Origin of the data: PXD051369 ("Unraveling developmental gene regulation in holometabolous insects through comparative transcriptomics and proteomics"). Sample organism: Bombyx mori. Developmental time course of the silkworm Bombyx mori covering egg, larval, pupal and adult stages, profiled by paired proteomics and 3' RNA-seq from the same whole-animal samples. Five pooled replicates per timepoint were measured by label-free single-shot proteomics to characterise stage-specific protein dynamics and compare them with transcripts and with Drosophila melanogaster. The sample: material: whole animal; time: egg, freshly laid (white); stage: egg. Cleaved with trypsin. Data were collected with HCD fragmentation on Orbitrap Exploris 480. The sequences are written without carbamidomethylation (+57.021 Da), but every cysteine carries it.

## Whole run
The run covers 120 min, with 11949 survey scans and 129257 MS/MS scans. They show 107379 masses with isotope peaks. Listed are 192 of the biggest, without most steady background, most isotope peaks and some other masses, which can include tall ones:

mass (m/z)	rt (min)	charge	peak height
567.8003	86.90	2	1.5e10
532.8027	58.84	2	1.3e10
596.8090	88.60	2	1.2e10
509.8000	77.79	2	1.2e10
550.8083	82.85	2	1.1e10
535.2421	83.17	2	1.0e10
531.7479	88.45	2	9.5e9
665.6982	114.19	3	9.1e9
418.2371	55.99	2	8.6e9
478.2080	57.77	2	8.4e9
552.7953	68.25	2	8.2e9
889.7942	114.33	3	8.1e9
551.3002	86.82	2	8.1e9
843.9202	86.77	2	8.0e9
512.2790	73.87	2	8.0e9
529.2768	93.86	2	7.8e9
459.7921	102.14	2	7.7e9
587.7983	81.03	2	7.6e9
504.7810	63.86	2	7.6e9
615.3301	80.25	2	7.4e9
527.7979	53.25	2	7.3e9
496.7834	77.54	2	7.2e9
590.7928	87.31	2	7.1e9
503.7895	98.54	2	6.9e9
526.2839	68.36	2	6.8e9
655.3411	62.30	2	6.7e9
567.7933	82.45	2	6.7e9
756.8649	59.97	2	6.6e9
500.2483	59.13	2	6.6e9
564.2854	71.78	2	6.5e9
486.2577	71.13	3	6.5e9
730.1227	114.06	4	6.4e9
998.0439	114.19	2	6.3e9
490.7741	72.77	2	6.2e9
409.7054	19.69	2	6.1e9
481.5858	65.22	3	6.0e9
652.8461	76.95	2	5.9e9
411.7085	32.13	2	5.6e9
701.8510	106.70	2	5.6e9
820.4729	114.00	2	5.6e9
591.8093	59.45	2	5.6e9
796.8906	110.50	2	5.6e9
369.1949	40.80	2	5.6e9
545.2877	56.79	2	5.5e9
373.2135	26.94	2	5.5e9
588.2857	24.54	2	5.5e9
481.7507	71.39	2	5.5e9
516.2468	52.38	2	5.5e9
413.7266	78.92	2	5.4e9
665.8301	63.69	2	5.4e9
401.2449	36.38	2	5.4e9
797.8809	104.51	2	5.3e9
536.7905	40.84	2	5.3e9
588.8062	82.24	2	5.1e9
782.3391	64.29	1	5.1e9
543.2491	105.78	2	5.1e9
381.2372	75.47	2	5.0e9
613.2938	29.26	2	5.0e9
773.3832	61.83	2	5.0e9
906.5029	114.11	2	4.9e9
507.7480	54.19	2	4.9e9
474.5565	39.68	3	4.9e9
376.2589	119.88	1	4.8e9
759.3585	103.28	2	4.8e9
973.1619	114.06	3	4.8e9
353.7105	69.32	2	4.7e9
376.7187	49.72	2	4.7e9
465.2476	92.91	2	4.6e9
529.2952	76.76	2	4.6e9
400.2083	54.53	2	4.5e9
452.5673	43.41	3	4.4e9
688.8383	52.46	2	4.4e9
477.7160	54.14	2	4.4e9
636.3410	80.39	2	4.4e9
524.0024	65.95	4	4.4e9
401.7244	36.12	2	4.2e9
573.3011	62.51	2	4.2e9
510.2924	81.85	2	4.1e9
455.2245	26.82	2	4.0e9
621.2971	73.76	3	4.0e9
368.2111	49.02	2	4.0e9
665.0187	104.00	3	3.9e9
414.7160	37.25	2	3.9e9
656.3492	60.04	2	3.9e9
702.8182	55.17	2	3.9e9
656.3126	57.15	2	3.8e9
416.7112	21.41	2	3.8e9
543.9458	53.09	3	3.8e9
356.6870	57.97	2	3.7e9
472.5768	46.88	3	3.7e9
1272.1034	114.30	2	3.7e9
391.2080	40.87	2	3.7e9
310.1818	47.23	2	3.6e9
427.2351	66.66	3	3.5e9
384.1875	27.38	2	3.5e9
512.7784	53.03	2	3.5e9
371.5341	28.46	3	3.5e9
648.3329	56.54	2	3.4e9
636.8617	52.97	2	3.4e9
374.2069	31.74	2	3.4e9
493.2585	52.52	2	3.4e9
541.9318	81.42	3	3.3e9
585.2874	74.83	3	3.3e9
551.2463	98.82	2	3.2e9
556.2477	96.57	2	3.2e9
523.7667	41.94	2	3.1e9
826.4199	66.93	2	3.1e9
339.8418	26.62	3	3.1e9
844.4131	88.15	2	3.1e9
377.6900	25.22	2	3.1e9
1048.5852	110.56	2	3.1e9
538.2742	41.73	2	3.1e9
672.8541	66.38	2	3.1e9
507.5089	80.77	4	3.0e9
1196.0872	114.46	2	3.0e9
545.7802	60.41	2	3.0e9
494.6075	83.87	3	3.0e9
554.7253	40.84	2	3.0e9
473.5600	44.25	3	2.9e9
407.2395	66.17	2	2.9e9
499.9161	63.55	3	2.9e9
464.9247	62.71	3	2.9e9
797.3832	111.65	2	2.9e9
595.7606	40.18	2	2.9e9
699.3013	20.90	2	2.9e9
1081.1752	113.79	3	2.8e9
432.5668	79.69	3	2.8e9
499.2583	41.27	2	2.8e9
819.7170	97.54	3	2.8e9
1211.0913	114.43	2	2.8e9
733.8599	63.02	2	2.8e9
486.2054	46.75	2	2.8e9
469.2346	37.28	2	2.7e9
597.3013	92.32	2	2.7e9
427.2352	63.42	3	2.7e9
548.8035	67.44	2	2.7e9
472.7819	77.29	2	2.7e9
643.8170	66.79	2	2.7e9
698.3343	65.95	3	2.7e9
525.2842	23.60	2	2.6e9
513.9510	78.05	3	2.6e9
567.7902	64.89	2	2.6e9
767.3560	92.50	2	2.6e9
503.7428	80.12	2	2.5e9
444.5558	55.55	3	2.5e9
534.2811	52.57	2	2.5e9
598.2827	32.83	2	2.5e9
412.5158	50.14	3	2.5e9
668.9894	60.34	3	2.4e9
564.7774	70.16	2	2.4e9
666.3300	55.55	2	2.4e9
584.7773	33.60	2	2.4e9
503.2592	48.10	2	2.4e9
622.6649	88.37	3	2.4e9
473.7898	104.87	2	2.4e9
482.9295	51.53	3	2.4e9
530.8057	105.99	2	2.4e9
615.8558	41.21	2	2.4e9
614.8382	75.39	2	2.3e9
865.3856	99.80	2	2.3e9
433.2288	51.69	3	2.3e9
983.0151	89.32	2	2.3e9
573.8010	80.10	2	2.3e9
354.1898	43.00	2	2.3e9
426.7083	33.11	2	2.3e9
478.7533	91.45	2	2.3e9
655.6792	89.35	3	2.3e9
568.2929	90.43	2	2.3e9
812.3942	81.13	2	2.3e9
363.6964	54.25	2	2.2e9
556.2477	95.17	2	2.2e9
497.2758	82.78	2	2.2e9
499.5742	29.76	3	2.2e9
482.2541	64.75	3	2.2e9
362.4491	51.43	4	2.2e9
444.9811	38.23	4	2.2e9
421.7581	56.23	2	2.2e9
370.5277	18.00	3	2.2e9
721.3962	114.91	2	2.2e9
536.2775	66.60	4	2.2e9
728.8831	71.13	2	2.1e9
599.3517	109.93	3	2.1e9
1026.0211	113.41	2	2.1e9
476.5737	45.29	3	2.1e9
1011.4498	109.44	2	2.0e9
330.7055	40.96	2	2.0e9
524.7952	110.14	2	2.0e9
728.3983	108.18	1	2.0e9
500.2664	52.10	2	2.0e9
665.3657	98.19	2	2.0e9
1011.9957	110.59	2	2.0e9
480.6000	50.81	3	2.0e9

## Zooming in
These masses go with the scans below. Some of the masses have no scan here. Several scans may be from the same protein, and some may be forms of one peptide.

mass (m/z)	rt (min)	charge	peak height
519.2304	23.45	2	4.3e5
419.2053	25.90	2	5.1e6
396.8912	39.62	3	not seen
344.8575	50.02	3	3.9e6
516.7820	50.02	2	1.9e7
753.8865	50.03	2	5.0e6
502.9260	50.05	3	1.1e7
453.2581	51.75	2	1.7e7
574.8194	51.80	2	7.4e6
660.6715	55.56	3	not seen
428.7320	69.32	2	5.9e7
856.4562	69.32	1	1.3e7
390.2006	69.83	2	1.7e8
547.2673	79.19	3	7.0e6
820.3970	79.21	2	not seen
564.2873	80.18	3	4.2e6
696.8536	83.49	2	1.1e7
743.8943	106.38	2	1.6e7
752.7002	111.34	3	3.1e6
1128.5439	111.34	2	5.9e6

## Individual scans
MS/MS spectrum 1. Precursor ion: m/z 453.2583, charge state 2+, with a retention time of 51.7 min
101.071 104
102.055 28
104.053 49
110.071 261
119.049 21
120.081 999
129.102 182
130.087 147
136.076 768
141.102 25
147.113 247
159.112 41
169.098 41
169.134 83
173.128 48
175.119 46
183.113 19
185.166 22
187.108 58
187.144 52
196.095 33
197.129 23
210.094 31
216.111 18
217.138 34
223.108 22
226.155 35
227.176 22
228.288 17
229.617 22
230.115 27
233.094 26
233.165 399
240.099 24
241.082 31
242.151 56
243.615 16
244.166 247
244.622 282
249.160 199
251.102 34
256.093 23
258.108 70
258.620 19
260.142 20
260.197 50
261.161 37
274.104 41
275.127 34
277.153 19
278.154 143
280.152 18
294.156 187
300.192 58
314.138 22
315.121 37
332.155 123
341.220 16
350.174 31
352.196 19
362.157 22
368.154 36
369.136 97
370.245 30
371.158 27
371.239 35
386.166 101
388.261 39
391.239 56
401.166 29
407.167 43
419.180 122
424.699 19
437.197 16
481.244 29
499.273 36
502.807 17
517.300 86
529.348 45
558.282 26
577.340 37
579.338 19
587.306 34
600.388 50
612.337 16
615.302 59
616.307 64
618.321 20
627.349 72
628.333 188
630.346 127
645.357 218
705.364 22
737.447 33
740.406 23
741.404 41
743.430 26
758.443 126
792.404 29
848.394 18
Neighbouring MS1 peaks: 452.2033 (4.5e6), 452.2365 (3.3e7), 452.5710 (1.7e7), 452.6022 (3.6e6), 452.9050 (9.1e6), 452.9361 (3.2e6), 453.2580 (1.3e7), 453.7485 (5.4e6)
Peak annotations:
147.113  y1
260.197  y2
388.261  y3
517.300  y4
645.357  y5
758.443  y6
261.161  b2
129.102  y1-H2O
130.087  y1-NH3
370.245  y3-H2O
627.349  y5-H2O
628.333  y5-NH3
233.165  a2
368.154  internal QEQ-H2O
386.166  internal QEQ
101.071  immonium Q
102.055  immonium E
120.081  immonium F
Ranking:
* FLQEQIK (confidence 98%)
From: La protein homolog (A0A8R1WIK7)

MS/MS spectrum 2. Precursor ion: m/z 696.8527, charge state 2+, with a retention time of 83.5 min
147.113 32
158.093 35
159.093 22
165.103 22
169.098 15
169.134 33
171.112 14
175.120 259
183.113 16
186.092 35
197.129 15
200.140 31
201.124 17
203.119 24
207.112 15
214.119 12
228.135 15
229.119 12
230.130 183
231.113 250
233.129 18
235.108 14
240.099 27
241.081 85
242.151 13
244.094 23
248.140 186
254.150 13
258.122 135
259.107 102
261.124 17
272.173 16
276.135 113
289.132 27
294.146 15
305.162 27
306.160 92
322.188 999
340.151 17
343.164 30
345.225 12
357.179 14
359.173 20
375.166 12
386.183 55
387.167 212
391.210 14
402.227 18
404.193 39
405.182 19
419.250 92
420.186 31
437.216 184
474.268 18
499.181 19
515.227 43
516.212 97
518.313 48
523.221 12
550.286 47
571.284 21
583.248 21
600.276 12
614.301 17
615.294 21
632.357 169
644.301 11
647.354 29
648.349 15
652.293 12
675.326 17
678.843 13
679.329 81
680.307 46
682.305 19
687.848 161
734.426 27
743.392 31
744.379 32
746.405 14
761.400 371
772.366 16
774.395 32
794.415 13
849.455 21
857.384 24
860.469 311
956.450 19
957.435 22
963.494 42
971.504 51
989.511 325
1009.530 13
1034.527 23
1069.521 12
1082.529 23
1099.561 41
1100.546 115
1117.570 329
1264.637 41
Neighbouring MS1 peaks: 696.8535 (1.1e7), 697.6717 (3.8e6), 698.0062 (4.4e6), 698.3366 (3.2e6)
Peak annotations:
175.120  y1
306.160  y2
518.313  y4
632.357  y5
761.400  y6
860.469  y7
989.511  y8
1117.570  y9
1264.637  y10
276.135  b2
404.193  b3
158.093  y1-NH3
289.132  y2-NH3
743.392  y6-H2O
744.379  y6-NH3
971.504  y8-H2O
1099.561  y9-H2O
1100.546  y9-NH3
550.286  y9-H2O²⁺
258.122  b2-H2O
259.107  b2-NH3
386.183  b3-H2O
387.167  b3-NH3
515.227  b4-H2O
516.212  b4-NH3
614.301  b5-H2O
857.384  b7-H2O
956.450  b8-H2O
957.435  b8-NH3
248.140  a2
687.848  parent-H2O²⁺
201.124  internal EV-CO
214.119  internal NV
229.119  internal EV
244.094  internal EN
343.164  internal VEN
357.179  internal QEV
Ranking:
* QFQEVENVIMR (confidence 99%)
From: La protein homolog (A0A8R1WIK7)

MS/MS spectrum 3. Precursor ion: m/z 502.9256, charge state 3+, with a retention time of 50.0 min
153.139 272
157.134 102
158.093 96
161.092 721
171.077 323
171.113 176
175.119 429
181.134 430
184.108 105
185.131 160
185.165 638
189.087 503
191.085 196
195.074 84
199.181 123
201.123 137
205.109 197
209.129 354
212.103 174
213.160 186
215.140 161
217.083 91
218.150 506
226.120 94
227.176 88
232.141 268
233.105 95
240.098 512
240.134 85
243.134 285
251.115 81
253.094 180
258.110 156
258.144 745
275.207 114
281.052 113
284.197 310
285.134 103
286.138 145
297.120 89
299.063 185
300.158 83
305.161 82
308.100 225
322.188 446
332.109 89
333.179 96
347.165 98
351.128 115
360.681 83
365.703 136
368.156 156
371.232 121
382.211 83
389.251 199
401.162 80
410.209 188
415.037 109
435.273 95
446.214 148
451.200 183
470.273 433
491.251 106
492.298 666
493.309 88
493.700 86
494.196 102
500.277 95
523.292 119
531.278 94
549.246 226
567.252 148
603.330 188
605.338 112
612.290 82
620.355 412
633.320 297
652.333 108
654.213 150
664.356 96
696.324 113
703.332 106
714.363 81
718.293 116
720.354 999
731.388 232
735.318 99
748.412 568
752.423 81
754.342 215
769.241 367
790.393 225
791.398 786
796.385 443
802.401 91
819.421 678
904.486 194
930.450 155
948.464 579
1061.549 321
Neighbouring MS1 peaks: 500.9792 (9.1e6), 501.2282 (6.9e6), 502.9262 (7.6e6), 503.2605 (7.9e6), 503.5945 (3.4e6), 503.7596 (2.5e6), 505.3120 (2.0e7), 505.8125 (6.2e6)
Peak annotations:
275.207  y2
389.251  y3
633.320  y5
720.354  y6
360.681  y6²⁺
819.421  y7
948.464  y8
1061.549  y9
531.278  y9²⁺
189.087  b2
703.332  y6-NH3
802.401  y7-NH3
930.450  y8-H2O
171.077  b2-H2O
258.110  b3-H2O
161.092  a2
240.134  internal SGL-H2O
258.144  internal SGL
284.197  internal GLL
332.109  internal SED
371.232  internal SGLL
Ranking:
* STSGLLEVSEDNKK (confidence 99%)
From: La protein homolog (A0A8R1WIK7)

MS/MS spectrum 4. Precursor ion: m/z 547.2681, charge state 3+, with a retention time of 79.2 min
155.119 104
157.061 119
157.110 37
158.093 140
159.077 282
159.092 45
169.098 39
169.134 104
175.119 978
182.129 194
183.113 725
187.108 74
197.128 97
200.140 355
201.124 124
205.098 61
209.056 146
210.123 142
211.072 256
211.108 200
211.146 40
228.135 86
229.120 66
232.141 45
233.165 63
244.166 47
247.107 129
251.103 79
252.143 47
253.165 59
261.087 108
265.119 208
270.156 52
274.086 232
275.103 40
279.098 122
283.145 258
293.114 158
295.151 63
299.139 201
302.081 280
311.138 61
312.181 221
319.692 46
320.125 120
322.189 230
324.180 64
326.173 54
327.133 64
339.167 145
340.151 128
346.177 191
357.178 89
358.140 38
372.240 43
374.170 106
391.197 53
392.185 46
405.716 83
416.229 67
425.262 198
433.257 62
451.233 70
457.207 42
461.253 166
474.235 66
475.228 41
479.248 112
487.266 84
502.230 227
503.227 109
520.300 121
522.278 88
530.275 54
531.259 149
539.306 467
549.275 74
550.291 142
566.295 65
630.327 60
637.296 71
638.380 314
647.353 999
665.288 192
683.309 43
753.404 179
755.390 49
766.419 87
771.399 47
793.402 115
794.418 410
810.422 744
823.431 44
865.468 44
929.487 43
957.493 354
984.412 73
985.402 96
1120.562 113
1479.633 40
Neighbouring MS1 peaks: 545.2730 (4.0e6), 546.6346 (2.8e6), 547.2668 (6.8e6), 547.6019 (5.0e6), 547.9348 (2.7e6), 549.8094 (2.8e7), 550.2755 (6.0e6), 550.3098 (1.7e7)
Peak annotations:
175.119  y1
312.181  y2
425.262  y3
539.306  y4
270.156  y4²⁺
638.380  y5
319.692  y5²⁺
753.404  y6
810.422  y7
405.716  y7²⁺
957.493  y8
479.248  y8²⁺
1120.562  y9
228.135  b2
357.178  b3
683.309  b5
157.110  y1-H2O
158.093  y1-NH3
295.151  y2-NH3
522.278  y4-NH3
793.402  y7-NH3
210.123  b2-H2O
211.108  b2-NH3
339.167  b3-H2O
340.151  b3-NH3
502.230  b4-H2O
665.288  b5-H2O
984.412  b8-H2O
985.402  b8-NH3
200.140  a2
201.124  internal VE-CO
205.098  internal FG
229.120  internal VE
265.119  internal EY-CO
275.103  internal EY-H2O
283.145  internal YF-CO
293.114  internal EY
299.139  internal YY-CO
311.138  internal YF
320.125  internal FGD
327.133  internal YY
374.170  internal VEY-H2O
392.185  internal VEY
Ranking:
* QVEYYFGDVNLHR (confidence 99%)
From: La protein homolog (A0A8R1WIK7)

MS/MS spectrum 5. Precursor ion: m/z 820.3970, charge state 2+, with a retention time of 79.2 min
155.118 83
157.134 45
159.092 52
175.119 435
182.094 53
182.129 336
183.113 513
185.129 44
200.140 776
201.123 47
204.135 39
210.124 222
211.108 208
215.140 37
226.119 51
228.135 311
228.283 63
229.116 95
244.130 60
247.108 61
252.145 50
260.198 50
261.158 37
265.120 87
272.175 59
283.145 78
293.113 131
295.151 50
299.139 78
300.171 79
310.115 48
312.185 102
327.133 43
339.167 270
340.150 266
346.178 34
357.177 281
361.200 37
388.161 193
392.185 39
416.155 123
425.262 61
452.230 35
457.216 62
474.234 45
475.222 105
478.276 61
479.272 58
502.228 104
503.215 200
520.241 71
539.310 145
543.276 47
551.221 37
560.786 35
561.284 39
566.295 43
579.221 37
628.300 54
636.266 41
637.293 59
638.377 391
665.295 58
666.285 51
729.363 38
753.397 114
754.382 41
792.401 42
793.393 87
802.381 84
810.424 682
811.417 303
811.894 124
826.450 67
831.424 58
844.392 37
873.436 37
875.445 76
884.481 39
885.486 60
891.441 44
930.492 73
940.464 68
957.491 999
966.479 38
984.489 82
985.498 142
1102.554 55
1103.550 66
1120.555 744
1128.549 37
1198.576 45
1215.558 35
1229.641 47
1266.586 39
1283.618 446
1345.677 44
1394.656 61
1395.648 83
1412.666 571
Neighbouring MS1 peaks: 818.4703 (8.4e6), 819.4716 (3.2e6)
The same neutral mass as scan 4, in a different charge state and at about the same time. Shared peaks include scan 4's y1, y3, y4, y5, y6, y7, y8 and y9.
Peak annotations:
175.119  y1
425.262  y3
539.310  y4
638.377  y5
753.397  y6
810.424  y7
957.491  y8
1120.555  y9
560.786  y9²⁺
1283.618  y10
1412.666  y11
228.135  b2
357.177  b3
520.241  b4
295.151  y2-NH3
793.393  y7-NH3
940.464  y8-NH3
1102.554  y9-H2O
1266.586  y10-NH3
1394.656  y11-H2O
210.124  b2-H2O
211.108  b2-NH3
339.167  b3-H2O
340.150  b3-NH3
502.228  b4-H2O
503.215  b4-NH3
665.295  b5-H2O
200.140  a2
201.123  internal VE-CO
229.116  internal VE
265.120  internal EY-CO
293.113  internal EY
299.139  internal YY-CO
327.133  internal YY
392.185  internal VEY
561.284  y9²⁺ iso1
1103.550  y9-H2O iso1
1395.648  y11-H2O iso1
Ranking:
* QVEYYFGDVNLHR (confidence 99%)
From: La protein homolog (A0A8R1WIK7)

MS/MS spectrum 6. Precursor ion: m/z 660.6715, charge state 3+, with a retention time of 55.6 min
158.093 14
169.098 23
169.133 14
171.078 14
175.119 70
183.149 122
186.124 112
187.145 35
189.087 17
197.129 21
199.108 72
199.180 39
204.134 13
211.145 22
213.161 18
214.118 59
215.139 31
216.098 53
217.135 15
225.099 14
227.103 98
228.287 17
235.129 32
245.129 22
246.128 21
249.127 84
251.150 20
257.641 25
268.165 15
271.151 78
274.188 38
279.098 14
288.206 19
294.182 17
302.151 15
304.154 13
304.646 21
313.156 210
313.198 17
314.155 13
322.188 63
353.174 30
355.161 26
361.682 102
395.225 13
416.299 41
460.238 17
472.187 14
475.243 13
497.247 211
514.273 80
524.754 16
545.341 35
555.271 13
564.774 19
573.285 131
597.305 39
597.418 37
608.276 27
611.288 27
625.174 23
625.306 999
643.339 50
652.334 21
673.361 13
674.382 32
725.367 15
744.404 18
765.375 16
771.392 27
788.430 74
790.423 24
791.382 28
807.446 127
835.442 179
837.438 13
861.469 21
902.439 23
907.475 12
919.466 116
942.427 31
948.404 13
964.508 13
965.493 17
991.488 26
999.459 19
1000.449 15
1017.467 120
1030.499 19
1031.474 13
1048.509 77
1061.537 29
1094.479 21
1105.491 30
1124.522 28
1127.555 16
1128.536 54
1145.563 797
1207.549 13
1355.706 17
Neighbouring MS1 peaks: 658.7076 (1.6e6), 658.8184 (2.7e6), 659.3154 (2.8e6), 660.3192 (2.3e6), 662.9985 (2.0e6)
Peak annotations:
416.299  y3
545.341  y4
674.382  y5
788.430  y6
919.466  y7
460.238  y7²⁺
1048.509  y8
524.754  y8²⁺
1145.563  y9
573.285  y9²⁺
1355.706  y11
271.151  b2
497.247  b4
249.127  b4²⁺
625.306  b5
313.156  b5²⁺
361.682  b6²⁺
835.442  b7
1061.537  b9
771.392  y6-NH3
902.439  y7-NH3
1030.499  y8-H2O
1031.474  y8-NH3
1127.555  y9-H2O
1128.536  y9-NH3
564.774  y9-NH3²⁺
608.276  b5-NH3
304.154  b5-H2O²⁺
304.646  b5-NH3²⁺
807.446  a7
183.149  internal PL-CO
199.108  internal PE-CO
211.145  internal PL
227.103  internal PE
355.161  internal PEQ
472.187  internal PEMN
Ranking:
* RNPEQPLPEMNEELRK (confidence 99%)
From: La protein homolog (A0A8R1WIK7)

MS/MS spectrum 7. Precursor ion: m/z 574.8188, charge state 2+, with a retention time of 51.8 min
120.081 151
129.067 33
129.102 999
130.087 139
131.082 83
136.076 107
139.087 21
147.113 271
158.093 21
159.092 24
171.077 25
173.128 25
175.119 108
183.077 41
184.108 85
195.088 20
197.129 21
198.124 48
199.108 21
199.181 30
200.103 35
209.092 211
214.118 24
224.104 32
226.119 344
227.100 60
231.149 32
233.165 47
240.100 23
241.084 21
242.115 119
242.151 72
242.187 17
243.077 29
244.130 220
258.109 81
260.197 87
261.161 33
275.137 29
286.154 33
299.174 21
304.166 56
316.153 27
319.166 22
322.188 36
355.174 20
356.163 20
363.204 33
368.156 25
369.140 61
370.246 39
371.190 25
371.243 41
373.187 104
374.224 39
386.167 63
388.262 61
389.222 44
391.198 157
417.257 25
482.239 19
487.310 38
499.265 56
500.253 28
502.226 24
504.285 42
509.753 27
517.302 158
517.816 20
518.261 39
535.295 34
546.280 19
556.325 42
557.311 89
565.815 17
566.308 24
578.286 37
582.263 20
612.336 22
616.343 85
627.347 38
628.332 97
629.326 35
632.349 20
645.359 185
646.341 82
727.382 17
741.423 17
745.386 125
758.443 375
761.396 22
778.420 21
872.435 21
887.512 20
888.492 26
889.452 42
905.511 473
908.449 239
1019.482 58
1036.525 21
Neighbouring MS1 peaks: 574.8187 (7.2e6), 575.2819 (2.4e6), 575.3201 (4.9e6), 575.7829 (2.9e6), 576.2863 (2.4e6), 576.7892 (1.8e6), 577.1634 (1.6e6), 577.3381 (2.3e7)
Compared with scan 1, the neutral mass is about 243.12 Da heavier. Shared peaks include that scan's y1, y2, y3, y4, y5 and y6. Moved by the same mass: scan 1's b2 to 504.285 (b4 here).
Peak annotations:
147.113  y1
260.197  y2
388.262  y3
517.302  y4
645.359  y5
758.443  y6
905.511  y7
244.130  b2
391.198  b3
504.285  b4
632.349  b5
761.396  b6
889.452  b7
129.102  y1-H2O
130.087  y1-NH3
242.187  y2-H2O
370.246  y3-H2O
627.347  y5-H2O
628.332  y5-NH3
741.423  y6-NH3
887.512  y7-H2O
888.492  y7-NH3
226.119  b2-H2O
227.100  b2-NH3
373.187  b3-H2O
363.204  a3
565.815  parent-H2O²⁺
566.308  parent-NH3²⁺
233.165  internal FL-CO
240.100  internal QE-H2O
242.151  internal LQ
258.109  internal QE
261.161  internal FL
368.156  internal QEQ-H2O
386.167  internal QEQ
389.222  internal FLQ
518.261  internal FLQE
120.081  immonium F
Ranking:
* DKFLQEQIK (confidence 99%)
From: La protein homolog (A0A8R1WIK7)

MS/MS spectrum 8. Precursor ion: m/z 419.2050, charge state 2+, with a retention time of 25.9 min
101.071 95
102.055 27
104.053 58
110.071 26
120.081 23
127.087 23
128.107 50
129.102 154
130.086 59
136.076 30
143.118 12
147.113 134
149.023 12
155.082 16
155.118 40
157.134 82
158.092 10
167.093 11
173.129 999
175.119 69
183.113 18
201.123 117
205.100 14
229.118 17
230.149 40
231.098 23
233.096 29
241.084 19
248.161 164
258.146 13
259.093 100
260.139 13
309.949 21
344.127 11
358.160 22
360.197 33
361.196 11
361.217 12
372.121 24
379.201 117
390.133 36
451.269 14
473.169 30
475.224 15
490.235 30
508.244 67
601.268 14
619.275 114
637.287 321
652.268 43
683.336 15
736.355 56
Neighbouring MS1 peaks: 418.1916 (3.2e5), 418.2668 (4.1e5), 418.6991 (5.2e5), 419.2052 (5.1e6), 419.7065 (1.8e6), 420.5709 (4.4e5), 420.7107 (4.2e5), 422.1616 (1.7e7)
Peak annotations:
147.113  y1
248.161  y2
379.201  y3
508.244  y4
637.287  y5
736.355  y6
201.123  b2
129.102  y1-H2O
130.086  y1-NH3
230.149  y2-H2O
490.235  y4-H2O
619.275  y5-H2O
183.113  b2-H2O
173.129  a2
205.100  internal MT-CO
229.118  internal VE
231.098  internal EE-CO
233.096  internal MT
241.084  internal EE-H2O
259.093  internal EE
358.160  internal VEE
372.121  internal EEM-H2O
390.133  internal EEM
102.055  immonium E
104.053  immonium M
Ranking:
* TVEEMTK (confidence 99%)
From: La protein homolog (A0A8R1WIK7)

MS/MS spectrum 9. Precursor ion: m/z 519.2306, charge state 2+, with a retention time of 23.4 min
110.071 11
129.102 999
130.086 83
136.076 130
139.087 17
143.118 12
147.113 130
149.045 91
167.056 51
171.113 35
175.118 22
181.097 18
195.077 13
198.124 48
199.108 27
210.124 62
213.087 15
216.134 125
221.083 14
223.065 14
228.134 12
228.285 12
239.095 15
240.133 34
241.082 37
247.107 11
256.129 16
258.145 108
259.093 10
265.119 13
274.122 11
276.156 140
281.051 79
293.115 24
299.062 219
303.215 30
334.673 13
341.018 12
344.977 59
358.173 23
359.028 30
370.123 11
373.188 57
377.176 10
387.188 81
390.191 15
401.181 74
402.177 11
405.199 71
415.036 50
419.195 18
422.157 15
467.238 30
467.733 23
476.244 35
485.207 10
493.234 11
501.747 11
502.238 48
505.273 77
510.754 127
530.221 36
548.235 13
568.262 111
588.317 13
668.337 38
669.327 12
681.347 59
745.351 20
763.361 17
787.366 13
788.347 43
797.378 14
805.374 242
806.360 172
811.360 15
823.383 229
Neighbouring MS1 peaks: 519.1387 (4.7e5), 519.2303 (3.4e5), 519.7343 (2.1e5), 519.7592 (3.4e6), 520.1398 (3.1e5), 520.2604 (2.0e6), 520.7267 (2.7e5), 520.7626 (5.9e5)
Peak annotations:
147.113  y1
303.215  y2
505.273  y4
668.337  y5
334.673  y5²⁺
797.378  y6
241.082  b2
370.123  b3
129.102  y1-H2O
130.086  y1-NH3
390.191  y6-H2O²⁺
213.087  a2
136.076  immonium Y
Ranking:
* [-17.0265]-QEEYSDRK (confidence 90%)
From: La protein homolog (A0A8R1WIK7)

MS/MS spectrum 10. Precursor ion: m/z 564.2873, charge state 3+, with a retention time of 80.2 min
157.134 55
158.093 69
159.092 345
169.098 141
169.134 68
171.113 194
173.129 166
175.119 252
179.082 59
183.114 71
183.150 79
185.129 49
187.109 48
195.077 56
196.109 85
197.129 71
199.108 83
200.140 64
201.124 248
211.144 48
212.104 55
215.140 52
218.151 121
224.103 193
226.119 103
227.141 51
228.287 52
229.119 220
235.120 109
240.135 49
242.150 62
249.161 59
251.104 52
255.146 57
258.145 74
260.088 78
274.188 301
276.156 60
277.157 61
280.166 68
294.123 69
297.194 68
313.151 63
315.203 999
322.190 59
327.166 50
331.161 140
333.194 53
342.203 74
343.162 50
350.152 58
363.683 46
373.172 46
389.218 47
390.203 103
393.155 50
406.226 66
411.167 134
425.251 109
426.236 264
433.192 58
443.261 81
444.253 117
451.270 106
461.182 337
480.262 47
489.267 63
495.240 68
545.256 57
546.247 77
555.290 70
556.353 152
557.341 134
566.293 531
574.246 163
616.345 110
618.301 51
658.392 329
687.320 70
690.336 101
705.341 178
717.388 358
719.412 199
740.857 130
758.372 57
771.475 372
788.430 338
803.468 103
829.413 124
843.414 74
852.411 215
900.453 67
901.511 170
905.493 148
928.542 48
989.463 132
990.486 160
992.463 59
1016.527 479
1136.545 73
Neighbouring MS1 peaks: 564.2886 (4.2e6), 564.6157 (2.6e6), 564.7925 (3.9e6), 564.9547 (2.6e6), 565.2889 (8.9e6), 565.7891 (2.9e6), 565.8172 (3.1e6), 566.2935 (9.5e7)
Peak annotations:
276.156  y2
390.203  y3
489.267  y4
618.301  y5
705.341  y6
852.411  y7
989.463  y8
495.240  y8²⁺
1136.545  y9
690.336  y12²⁺
740.857  y13²⁺
211.144  b2
258.145  y2-H2O
373.172  y3-NH3
183.150  a2
Ranking:
* LPTGSVFHFSEVNEK (confidence 90%)
From: La protein homolog (A0A8R1WIK7)

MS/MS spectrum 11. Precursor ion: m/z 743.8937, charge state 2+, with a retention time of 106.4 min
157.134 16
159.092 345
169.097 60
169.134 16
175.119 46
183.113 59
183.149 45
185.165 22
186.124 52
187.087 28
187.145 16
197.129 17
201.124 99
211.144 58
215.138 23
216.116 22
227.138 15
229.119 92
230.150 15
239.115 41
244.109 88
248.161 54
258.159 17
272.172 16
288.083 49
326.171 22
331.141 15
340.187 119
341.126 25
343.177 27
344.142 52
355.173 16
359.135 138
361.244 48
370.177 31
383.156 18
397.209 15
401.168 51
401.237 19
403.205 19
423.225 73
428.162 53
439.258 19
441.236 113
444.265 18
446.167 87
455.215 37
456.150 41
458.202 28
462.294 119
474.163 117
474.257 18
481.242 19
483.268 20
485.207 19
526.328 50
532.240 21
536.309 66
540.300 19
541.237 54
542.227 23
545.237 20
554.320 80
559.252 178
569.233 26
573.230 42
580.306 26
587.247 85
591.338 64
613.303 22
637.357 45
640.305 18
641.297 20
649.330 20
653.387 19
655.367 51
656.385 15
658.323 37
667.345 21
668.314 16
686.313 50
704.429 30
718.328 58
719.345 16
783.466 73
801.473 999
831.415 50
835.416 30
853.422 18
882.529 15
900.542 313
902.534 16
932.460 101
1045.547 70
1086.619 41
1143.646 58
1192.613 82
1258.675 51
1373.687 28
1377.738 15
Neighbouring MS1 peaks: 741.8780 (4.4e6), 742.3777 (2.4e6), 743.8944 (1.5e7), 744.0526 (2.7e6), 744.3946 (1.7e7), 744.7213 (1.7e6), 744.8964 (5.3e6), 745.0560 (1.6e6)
Peak annotations:
248.161  y2
361.244  y3
462.294  y4
591.338  y5
704.429  y6
801.473  y7
401.237  y7²⁺
900.542  y8
1086.619  y9
1143.646  y10
1258.675  y11
1373.687  y12
229.119  b2
344.142  b3
401.168  b4
587.247  b5
686.313  b6
230.150  y2-H2O
783.466  y7-H2O
882.529  y8-H2O
383.156  b4-H2O
569.233  b5-H2O
668.314  b6-H2O
201.124  a2
559.252  a5
658.323  a6
169.134  internal VP-CO
183.149  internal PL-CO
187.145  internal TL-CO
197.129  internal VP
211.144  internal PL
215.138  internal TL
244.109  internal GW
288.083  internal DDG
340.187  internal PLE
343.177  internal GWV
359.135  internal DGW
439.258  internal VPLE
441.236  internal PLET
458.202  internal DGWV
474.163  internal DDGW
554.320  internal PLETL
655.367  internal PLETLT
159.092  immonium W
Ranking:
* LDDGWVPLETLTK (confidence 99%)
From: La protein homolog (A0A8R1WIK7)

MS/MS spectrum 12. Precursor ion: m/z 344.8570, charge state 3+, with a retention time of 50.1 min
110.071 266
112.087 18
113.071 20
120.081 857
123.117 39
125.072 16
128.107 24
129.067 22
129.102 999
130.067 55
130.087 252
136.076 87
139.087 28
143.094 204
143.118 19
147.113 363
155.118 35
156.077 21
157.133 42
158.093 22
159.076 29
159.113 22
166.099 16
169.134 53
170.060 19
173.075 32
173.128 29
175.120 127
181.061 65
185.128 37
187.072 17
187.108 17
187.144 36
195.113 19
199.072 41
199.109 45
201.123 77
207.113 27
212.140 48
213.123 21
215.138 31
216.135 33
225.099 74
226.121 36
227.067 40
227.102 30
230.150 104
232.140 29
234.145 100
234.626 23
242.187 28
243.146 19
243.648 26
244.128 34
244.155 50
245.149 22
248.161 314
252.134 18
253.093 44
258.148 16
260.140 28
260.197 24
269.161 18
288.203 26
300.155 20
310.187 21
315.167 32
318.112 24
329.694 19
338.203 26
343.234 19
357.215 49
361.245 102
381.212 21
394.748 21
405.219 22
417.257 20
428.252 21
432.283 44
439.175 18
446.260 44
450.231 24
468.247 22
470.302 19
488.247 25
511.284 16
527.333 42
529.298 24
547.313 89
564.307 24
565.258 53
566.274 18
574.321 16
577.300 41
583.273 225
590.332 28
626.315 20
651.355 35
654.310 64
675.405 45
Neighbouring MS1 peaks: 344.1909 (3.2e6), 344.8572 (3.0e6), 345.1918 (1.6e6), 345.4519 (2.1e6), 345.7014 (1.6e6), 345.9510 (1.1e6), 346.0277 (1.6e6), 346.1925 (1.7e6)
Peak annotations:
147.113  y1
248.161  y2
361.245  y3
432.283  y4
547.313  y5
675.405  y6
338.203  y6²⁺
394.748  y7²⁺
129.102  y1-H2O
130.087  y1-NH3
230.150  y2-H2O
343.234  y3-H2O
529.298  y5-H2O
329.694  y6-NH3²⁺
227.067  b2-H2O
468.247  b4-H2O
234.626  b4-H2O²⁺
583.273  b5-H2O
654.310  b6-H2O
300.155  internal DAL
315.167  internal KDA
357.215  internal DLK
428.252  internal LKDA
Ranking:
* EDLKDALTK (confidence 99%)
From: La protein homolog (A0A8R1WIK7)

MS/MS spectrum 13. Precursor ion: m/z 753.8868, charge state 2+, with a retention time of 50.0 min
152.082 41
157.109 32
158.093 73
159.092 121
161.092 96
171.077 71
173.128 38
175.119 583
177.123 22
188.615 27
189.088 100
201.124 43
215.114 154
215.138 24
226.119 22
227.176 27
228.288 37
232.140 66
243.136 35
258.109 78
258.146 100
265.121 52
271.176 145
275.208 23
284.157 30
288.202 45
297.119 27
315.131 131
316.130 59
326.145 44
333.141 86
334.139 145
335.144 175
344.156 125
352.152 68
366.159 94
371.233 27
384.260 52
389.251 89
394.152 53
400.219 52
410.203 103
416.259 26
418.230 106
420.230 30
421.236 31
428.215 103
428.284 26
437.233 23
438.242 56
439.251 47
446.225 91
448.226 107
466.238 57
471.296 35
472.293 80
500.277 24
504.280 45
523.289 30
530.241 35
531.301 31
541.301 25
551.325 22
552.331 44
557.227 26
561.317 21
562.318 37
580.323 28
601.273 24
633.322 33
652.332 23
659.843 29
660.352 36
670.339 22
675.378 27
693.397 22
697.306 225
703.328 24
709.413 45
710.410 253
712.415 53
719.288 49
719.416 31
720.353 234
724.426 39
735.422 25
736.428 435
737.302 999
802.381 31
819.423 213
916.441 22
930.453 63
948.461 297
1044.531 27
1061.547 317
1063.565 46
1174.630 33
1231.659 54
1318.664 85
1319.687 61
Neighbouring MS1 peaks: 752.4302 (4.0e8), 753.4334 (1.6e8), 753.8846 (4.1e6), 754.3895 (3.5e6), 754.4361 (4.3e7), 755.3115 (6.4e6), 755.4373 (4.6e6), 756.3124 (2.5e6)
The same neutral mass as scan 3, at another charge and at about the same time. Shared peaks include that scan's b2, y2, y3, y5, y6, y7, y8 and y9.
Peak annotations:
275.208  y2
389.251  y3
504.280  y4
633.322  y5
720.353  y6
819.423  y7
948.461  y8
1061.547  y9
1174.630  y10
1231.659  y11
659.843  y12²⁺
189.088  b2
333.141  b4
446.225  b5
703.328  y6-NH3
930.453  y8-H2O
1044.531  y9-NH3
171.077  b2-H2O
258.109  b3-H2O
315.131  b4-H2O
428.215  b5-H2O
541.301  b6-H2O
670.339  b7-H2O
161.092  a2
418.230  a5
258.146  internal SGL
Ranking:
* STSGLLEVSEDNKK (confidence 99%)
From: La protein homolog (A0A8R1WIK7)

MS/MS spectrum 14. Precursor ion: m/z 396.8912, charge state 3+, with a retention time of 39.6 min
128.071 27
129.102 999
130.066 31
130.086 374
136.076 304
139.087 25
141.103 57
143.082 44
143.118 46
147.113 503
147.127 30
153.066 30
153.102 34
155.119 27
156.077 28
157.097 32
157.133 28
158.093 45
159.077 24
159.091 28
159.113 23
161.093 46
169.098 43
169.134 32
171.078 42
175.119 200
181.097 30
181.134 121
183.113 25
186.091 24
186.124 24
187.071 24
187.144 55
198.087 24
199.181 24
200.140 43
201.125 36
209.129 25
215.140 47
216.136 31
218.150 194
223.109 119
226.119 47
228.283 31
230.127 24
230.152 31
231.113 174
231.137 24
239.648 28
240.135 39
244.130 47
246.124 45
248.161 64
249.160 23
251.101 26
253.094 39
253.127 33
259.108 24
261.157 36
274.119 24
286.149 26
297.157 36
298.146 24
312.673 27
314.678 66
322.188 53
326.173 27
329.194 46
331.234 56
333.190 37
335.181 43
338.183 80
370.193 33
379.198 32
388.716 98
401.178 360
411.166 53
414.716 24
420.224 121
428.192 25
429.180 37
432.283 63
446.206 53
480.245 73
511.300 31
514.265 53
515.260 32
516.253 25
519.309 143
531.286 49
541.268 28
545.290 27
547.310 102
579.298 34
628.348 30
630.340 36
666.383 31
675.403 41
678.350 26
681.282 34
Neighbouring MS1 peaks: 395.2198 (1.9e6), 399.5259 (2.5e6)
Compared with scan 12, the neutral mass is about 156.10 Da heavier. Shared peaks include scan 12's y1, y2, y4, y5 and y6.
Peak annotations:
147.113  y1
248.161  y2
432.283  y4
547.310  y5
675.403  y6
286.149  b2
401.178  b3
514.265  b4
379.198  b6²⁺
414.716  b7²⁺
129.102  y1-H2O
130.086  y1-NH3
230.152  y2-H2O
231.137  y2-NH3
370.193  b6-H2O²⁺
Ranking:
* REDLKDALTK (confidence 99%)
From: La protein homolog (A0A8R1WIK7)

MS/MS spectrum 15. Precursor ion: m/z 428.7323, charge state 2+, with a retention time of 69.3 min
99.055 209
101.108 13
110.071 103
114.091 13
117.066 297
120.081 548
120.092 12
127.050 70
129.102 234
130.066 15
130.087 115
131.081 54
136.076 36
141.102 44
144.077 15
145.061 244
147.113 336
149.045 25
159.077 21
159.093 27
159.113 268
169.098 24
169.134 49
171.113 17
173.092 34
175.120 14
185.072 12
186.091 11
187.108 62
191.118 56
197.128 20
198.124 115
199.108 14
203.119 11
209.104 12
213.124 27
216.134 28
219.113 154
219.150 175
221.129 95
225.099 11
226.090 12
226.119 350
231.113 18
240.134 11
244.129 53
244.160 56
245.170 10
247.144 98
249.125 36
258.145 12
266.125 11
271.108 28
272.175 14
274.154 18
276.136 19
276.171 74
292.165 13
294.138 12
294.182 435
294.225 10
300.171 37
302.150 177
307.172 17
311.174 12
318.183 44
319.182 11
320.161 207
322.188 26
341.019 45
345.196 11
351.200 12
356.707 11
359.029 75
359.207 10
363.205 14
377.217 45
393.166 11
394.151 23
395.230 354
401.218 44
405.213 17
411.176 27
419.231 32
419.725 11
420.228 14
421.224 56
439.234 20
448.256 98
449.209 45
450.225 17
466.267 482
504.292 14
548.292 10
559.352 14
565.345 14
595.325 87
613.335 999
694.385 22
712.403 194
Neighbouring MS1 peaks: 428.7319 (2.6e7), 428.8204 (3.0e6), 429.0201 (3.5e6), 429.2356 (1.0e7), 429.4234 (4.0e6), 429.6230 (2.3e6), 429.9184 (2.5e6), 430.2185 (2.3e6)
Peak annotations:
147.113  y1
294.182  y2
395.230  y3
466.267  y4
613.335  y5
307.172  y5²⁺
712.403  y6
356.707  y6²⁺
145.061  b2
244.129  b3
129.102  y1-H2O
130.087  y1-NH3
276.171  y2-H2O
377.217  y3-H2O
448.256  y4-H2O
595.325  y5-H2O
127.050  b2-H2O
226.119  b3-H2O
117.066  a2
216.134  a3
419.725  parent-H2O²⁺
159.113  internal SV-CO
169.098  internal SV-H2O
173.092  internal AT
187.108  internal SV
191.118  internal FA-CO
219.113  internal FA
219.150  internal VF-CO
221.129  internal TF-CO
231.113  internal TF-H2O
247.144  internal VF
249.125  internal TF
302.150  internal FAT-H2O
318.183  internal VFA
320.161  internal FAT
405.213  internal SVFA
419.231  internal VFAT
101.108  immonium K
120.081  immonium F
Ranking:
* GSVFATFK (confidence 99%)
From: La protein homolog (A0A8R1WIK7)

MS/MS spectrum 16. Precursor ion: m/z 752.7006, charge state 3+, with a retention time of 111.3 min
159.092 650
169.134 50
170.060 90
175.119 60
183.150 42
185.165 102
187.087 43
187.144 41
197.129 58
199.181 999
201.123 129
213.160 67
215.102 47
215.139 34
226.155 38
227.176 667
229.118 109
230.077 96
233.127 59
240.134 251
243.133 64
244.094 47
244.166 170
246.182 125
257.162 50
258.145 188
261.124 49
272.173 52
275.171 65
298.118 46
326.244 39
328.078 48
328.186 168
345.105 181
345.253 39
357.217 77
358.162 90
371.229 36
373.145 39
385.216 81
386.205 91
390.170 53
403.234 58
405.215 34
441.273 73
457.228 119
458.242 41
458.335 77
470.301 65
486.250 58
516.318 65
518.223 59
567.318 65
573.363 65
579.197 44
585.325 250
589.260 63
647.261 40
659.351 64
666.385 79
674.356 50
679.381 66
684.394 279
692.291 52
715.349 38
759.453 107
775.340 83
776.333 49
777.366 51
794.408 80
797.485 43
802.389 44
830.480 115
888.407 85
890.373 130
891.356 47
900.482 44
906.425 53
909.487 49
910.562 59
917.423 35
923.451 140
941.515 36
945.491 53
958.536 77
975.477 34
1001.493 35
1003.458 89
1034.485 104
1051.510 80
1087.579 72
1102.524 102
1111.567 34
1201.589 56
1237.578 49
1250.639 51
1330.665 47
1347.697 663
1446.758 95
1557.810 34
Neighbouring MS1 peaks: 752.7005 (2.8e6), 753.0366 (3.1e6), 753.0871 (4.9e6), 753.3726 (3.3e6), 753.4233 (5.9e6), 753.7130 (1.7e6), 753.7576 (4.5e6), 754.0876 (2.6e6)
Peak annotations:
275.171  y2
403.234  y3
516.318  y4
679.381  y5
794.408  y6
923.451  y7
1051.510  y8
692.291  b6
906.425  b8
257.162  y2-H2O
258.145  y2-NH3
386.205  y3-NH3
1034.485  y8-NH3
888.407  b8-H2O
1001.493  b9-H2O
159.092  immonium W
Ranking:
* YGDNELLTLWQEDYLQQK (confidence 99%)
From: La protein homolog (A0A8R1WIK7)
Looks chimeric with: ILVDIEKVPYEQAWDLVVK, 3+, precursor 753.09. Ions: b2 227.176, y2 246.182, b3 326.244, y3 345.253, b4 441.273, y4 458.335, y5 573.363, y7 830.480, b8 910.562, y8 958.536, y9 1087.579, y10 1250.639, y11 1347.697

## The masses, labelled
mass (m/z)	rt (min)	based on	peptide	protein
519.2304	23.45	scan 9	[-17.0265]-QEEYSDRK	La protein homolog (A0A8R1WIK7)
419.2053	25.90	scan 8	TVEEMTK	La protein homolog (A0A8R1WIK7)
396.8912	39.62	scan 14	REDLKDALTK	La protein homolog (A0A8R1WIK7)
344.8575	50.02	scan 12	EDLKDALTK	La protein homolog (A0A8R1WIK7)
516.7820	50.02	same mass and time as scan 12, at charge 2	EDLKDALTK	La protein homolog (A0A8R1WIK7)
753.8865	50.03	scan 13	STSGLLEVSEDNKK	La protein homolog (A0A8R1WIK7)
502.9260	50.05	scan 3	STSGLLEVSEDNKK	La protein homolog (A0A8R1WIK7)
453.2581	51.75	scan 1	FLQEQIK	La protein homolog (A0A8R1WIK7)
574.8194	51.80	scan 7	DKFLQEQIK	La protein homolog (A0A8R1WIK7)
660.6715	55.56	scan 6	RNPEQPLPEMNEELRK	La protein homolog (A0A8R1WIK7)
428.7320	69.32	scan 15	GSVFATFK	La protein homolog (A0A8R1WIK7)
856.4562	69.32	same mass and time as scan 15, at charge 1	GSVFATFK	La protein homolog (A0A8R1WIK7)
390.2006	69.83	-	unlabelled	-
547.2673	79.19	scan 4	QVEYYFGDVNLHR	La protein homolog (A0A8R1WIK7)
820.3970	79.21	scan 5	QVEYYFGDVNLHR	La protein homolog (A0A8R1WIK7)
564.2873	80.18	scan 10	LPTGSVFHFSEVNEK	La protein homolog (A0A8R1WIK7)
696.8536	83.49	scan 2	QFQEVENVIMR	La protein homolog (A0A8R1WIK7)
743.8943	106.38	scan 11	LDDGWVPLETLTK	La protein homolog (A0A8R1WIK7)
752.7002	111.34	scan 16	YGDNELLTLWQEDYLQQK	La protein homolog (A0A8R1WIK7)
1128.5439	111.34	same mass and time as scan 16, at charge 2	YGDNELLTLWQEDYLQQK	La protein homolog (A0A8R1WIK7)

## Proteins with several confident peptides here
- Scans 1, 2, 3, 4, 5, 6, 7, 8, 9, 10, 11, 12, 13, 14, 15 and 16: 14 peptides of La protein homolog (A0A8R1WIK7). These scans cover residues 36-70, 91-104, 107-122, 149-159, 173-180, 196-221, 244-258, 261-270 and 333-339 of its 380 residues.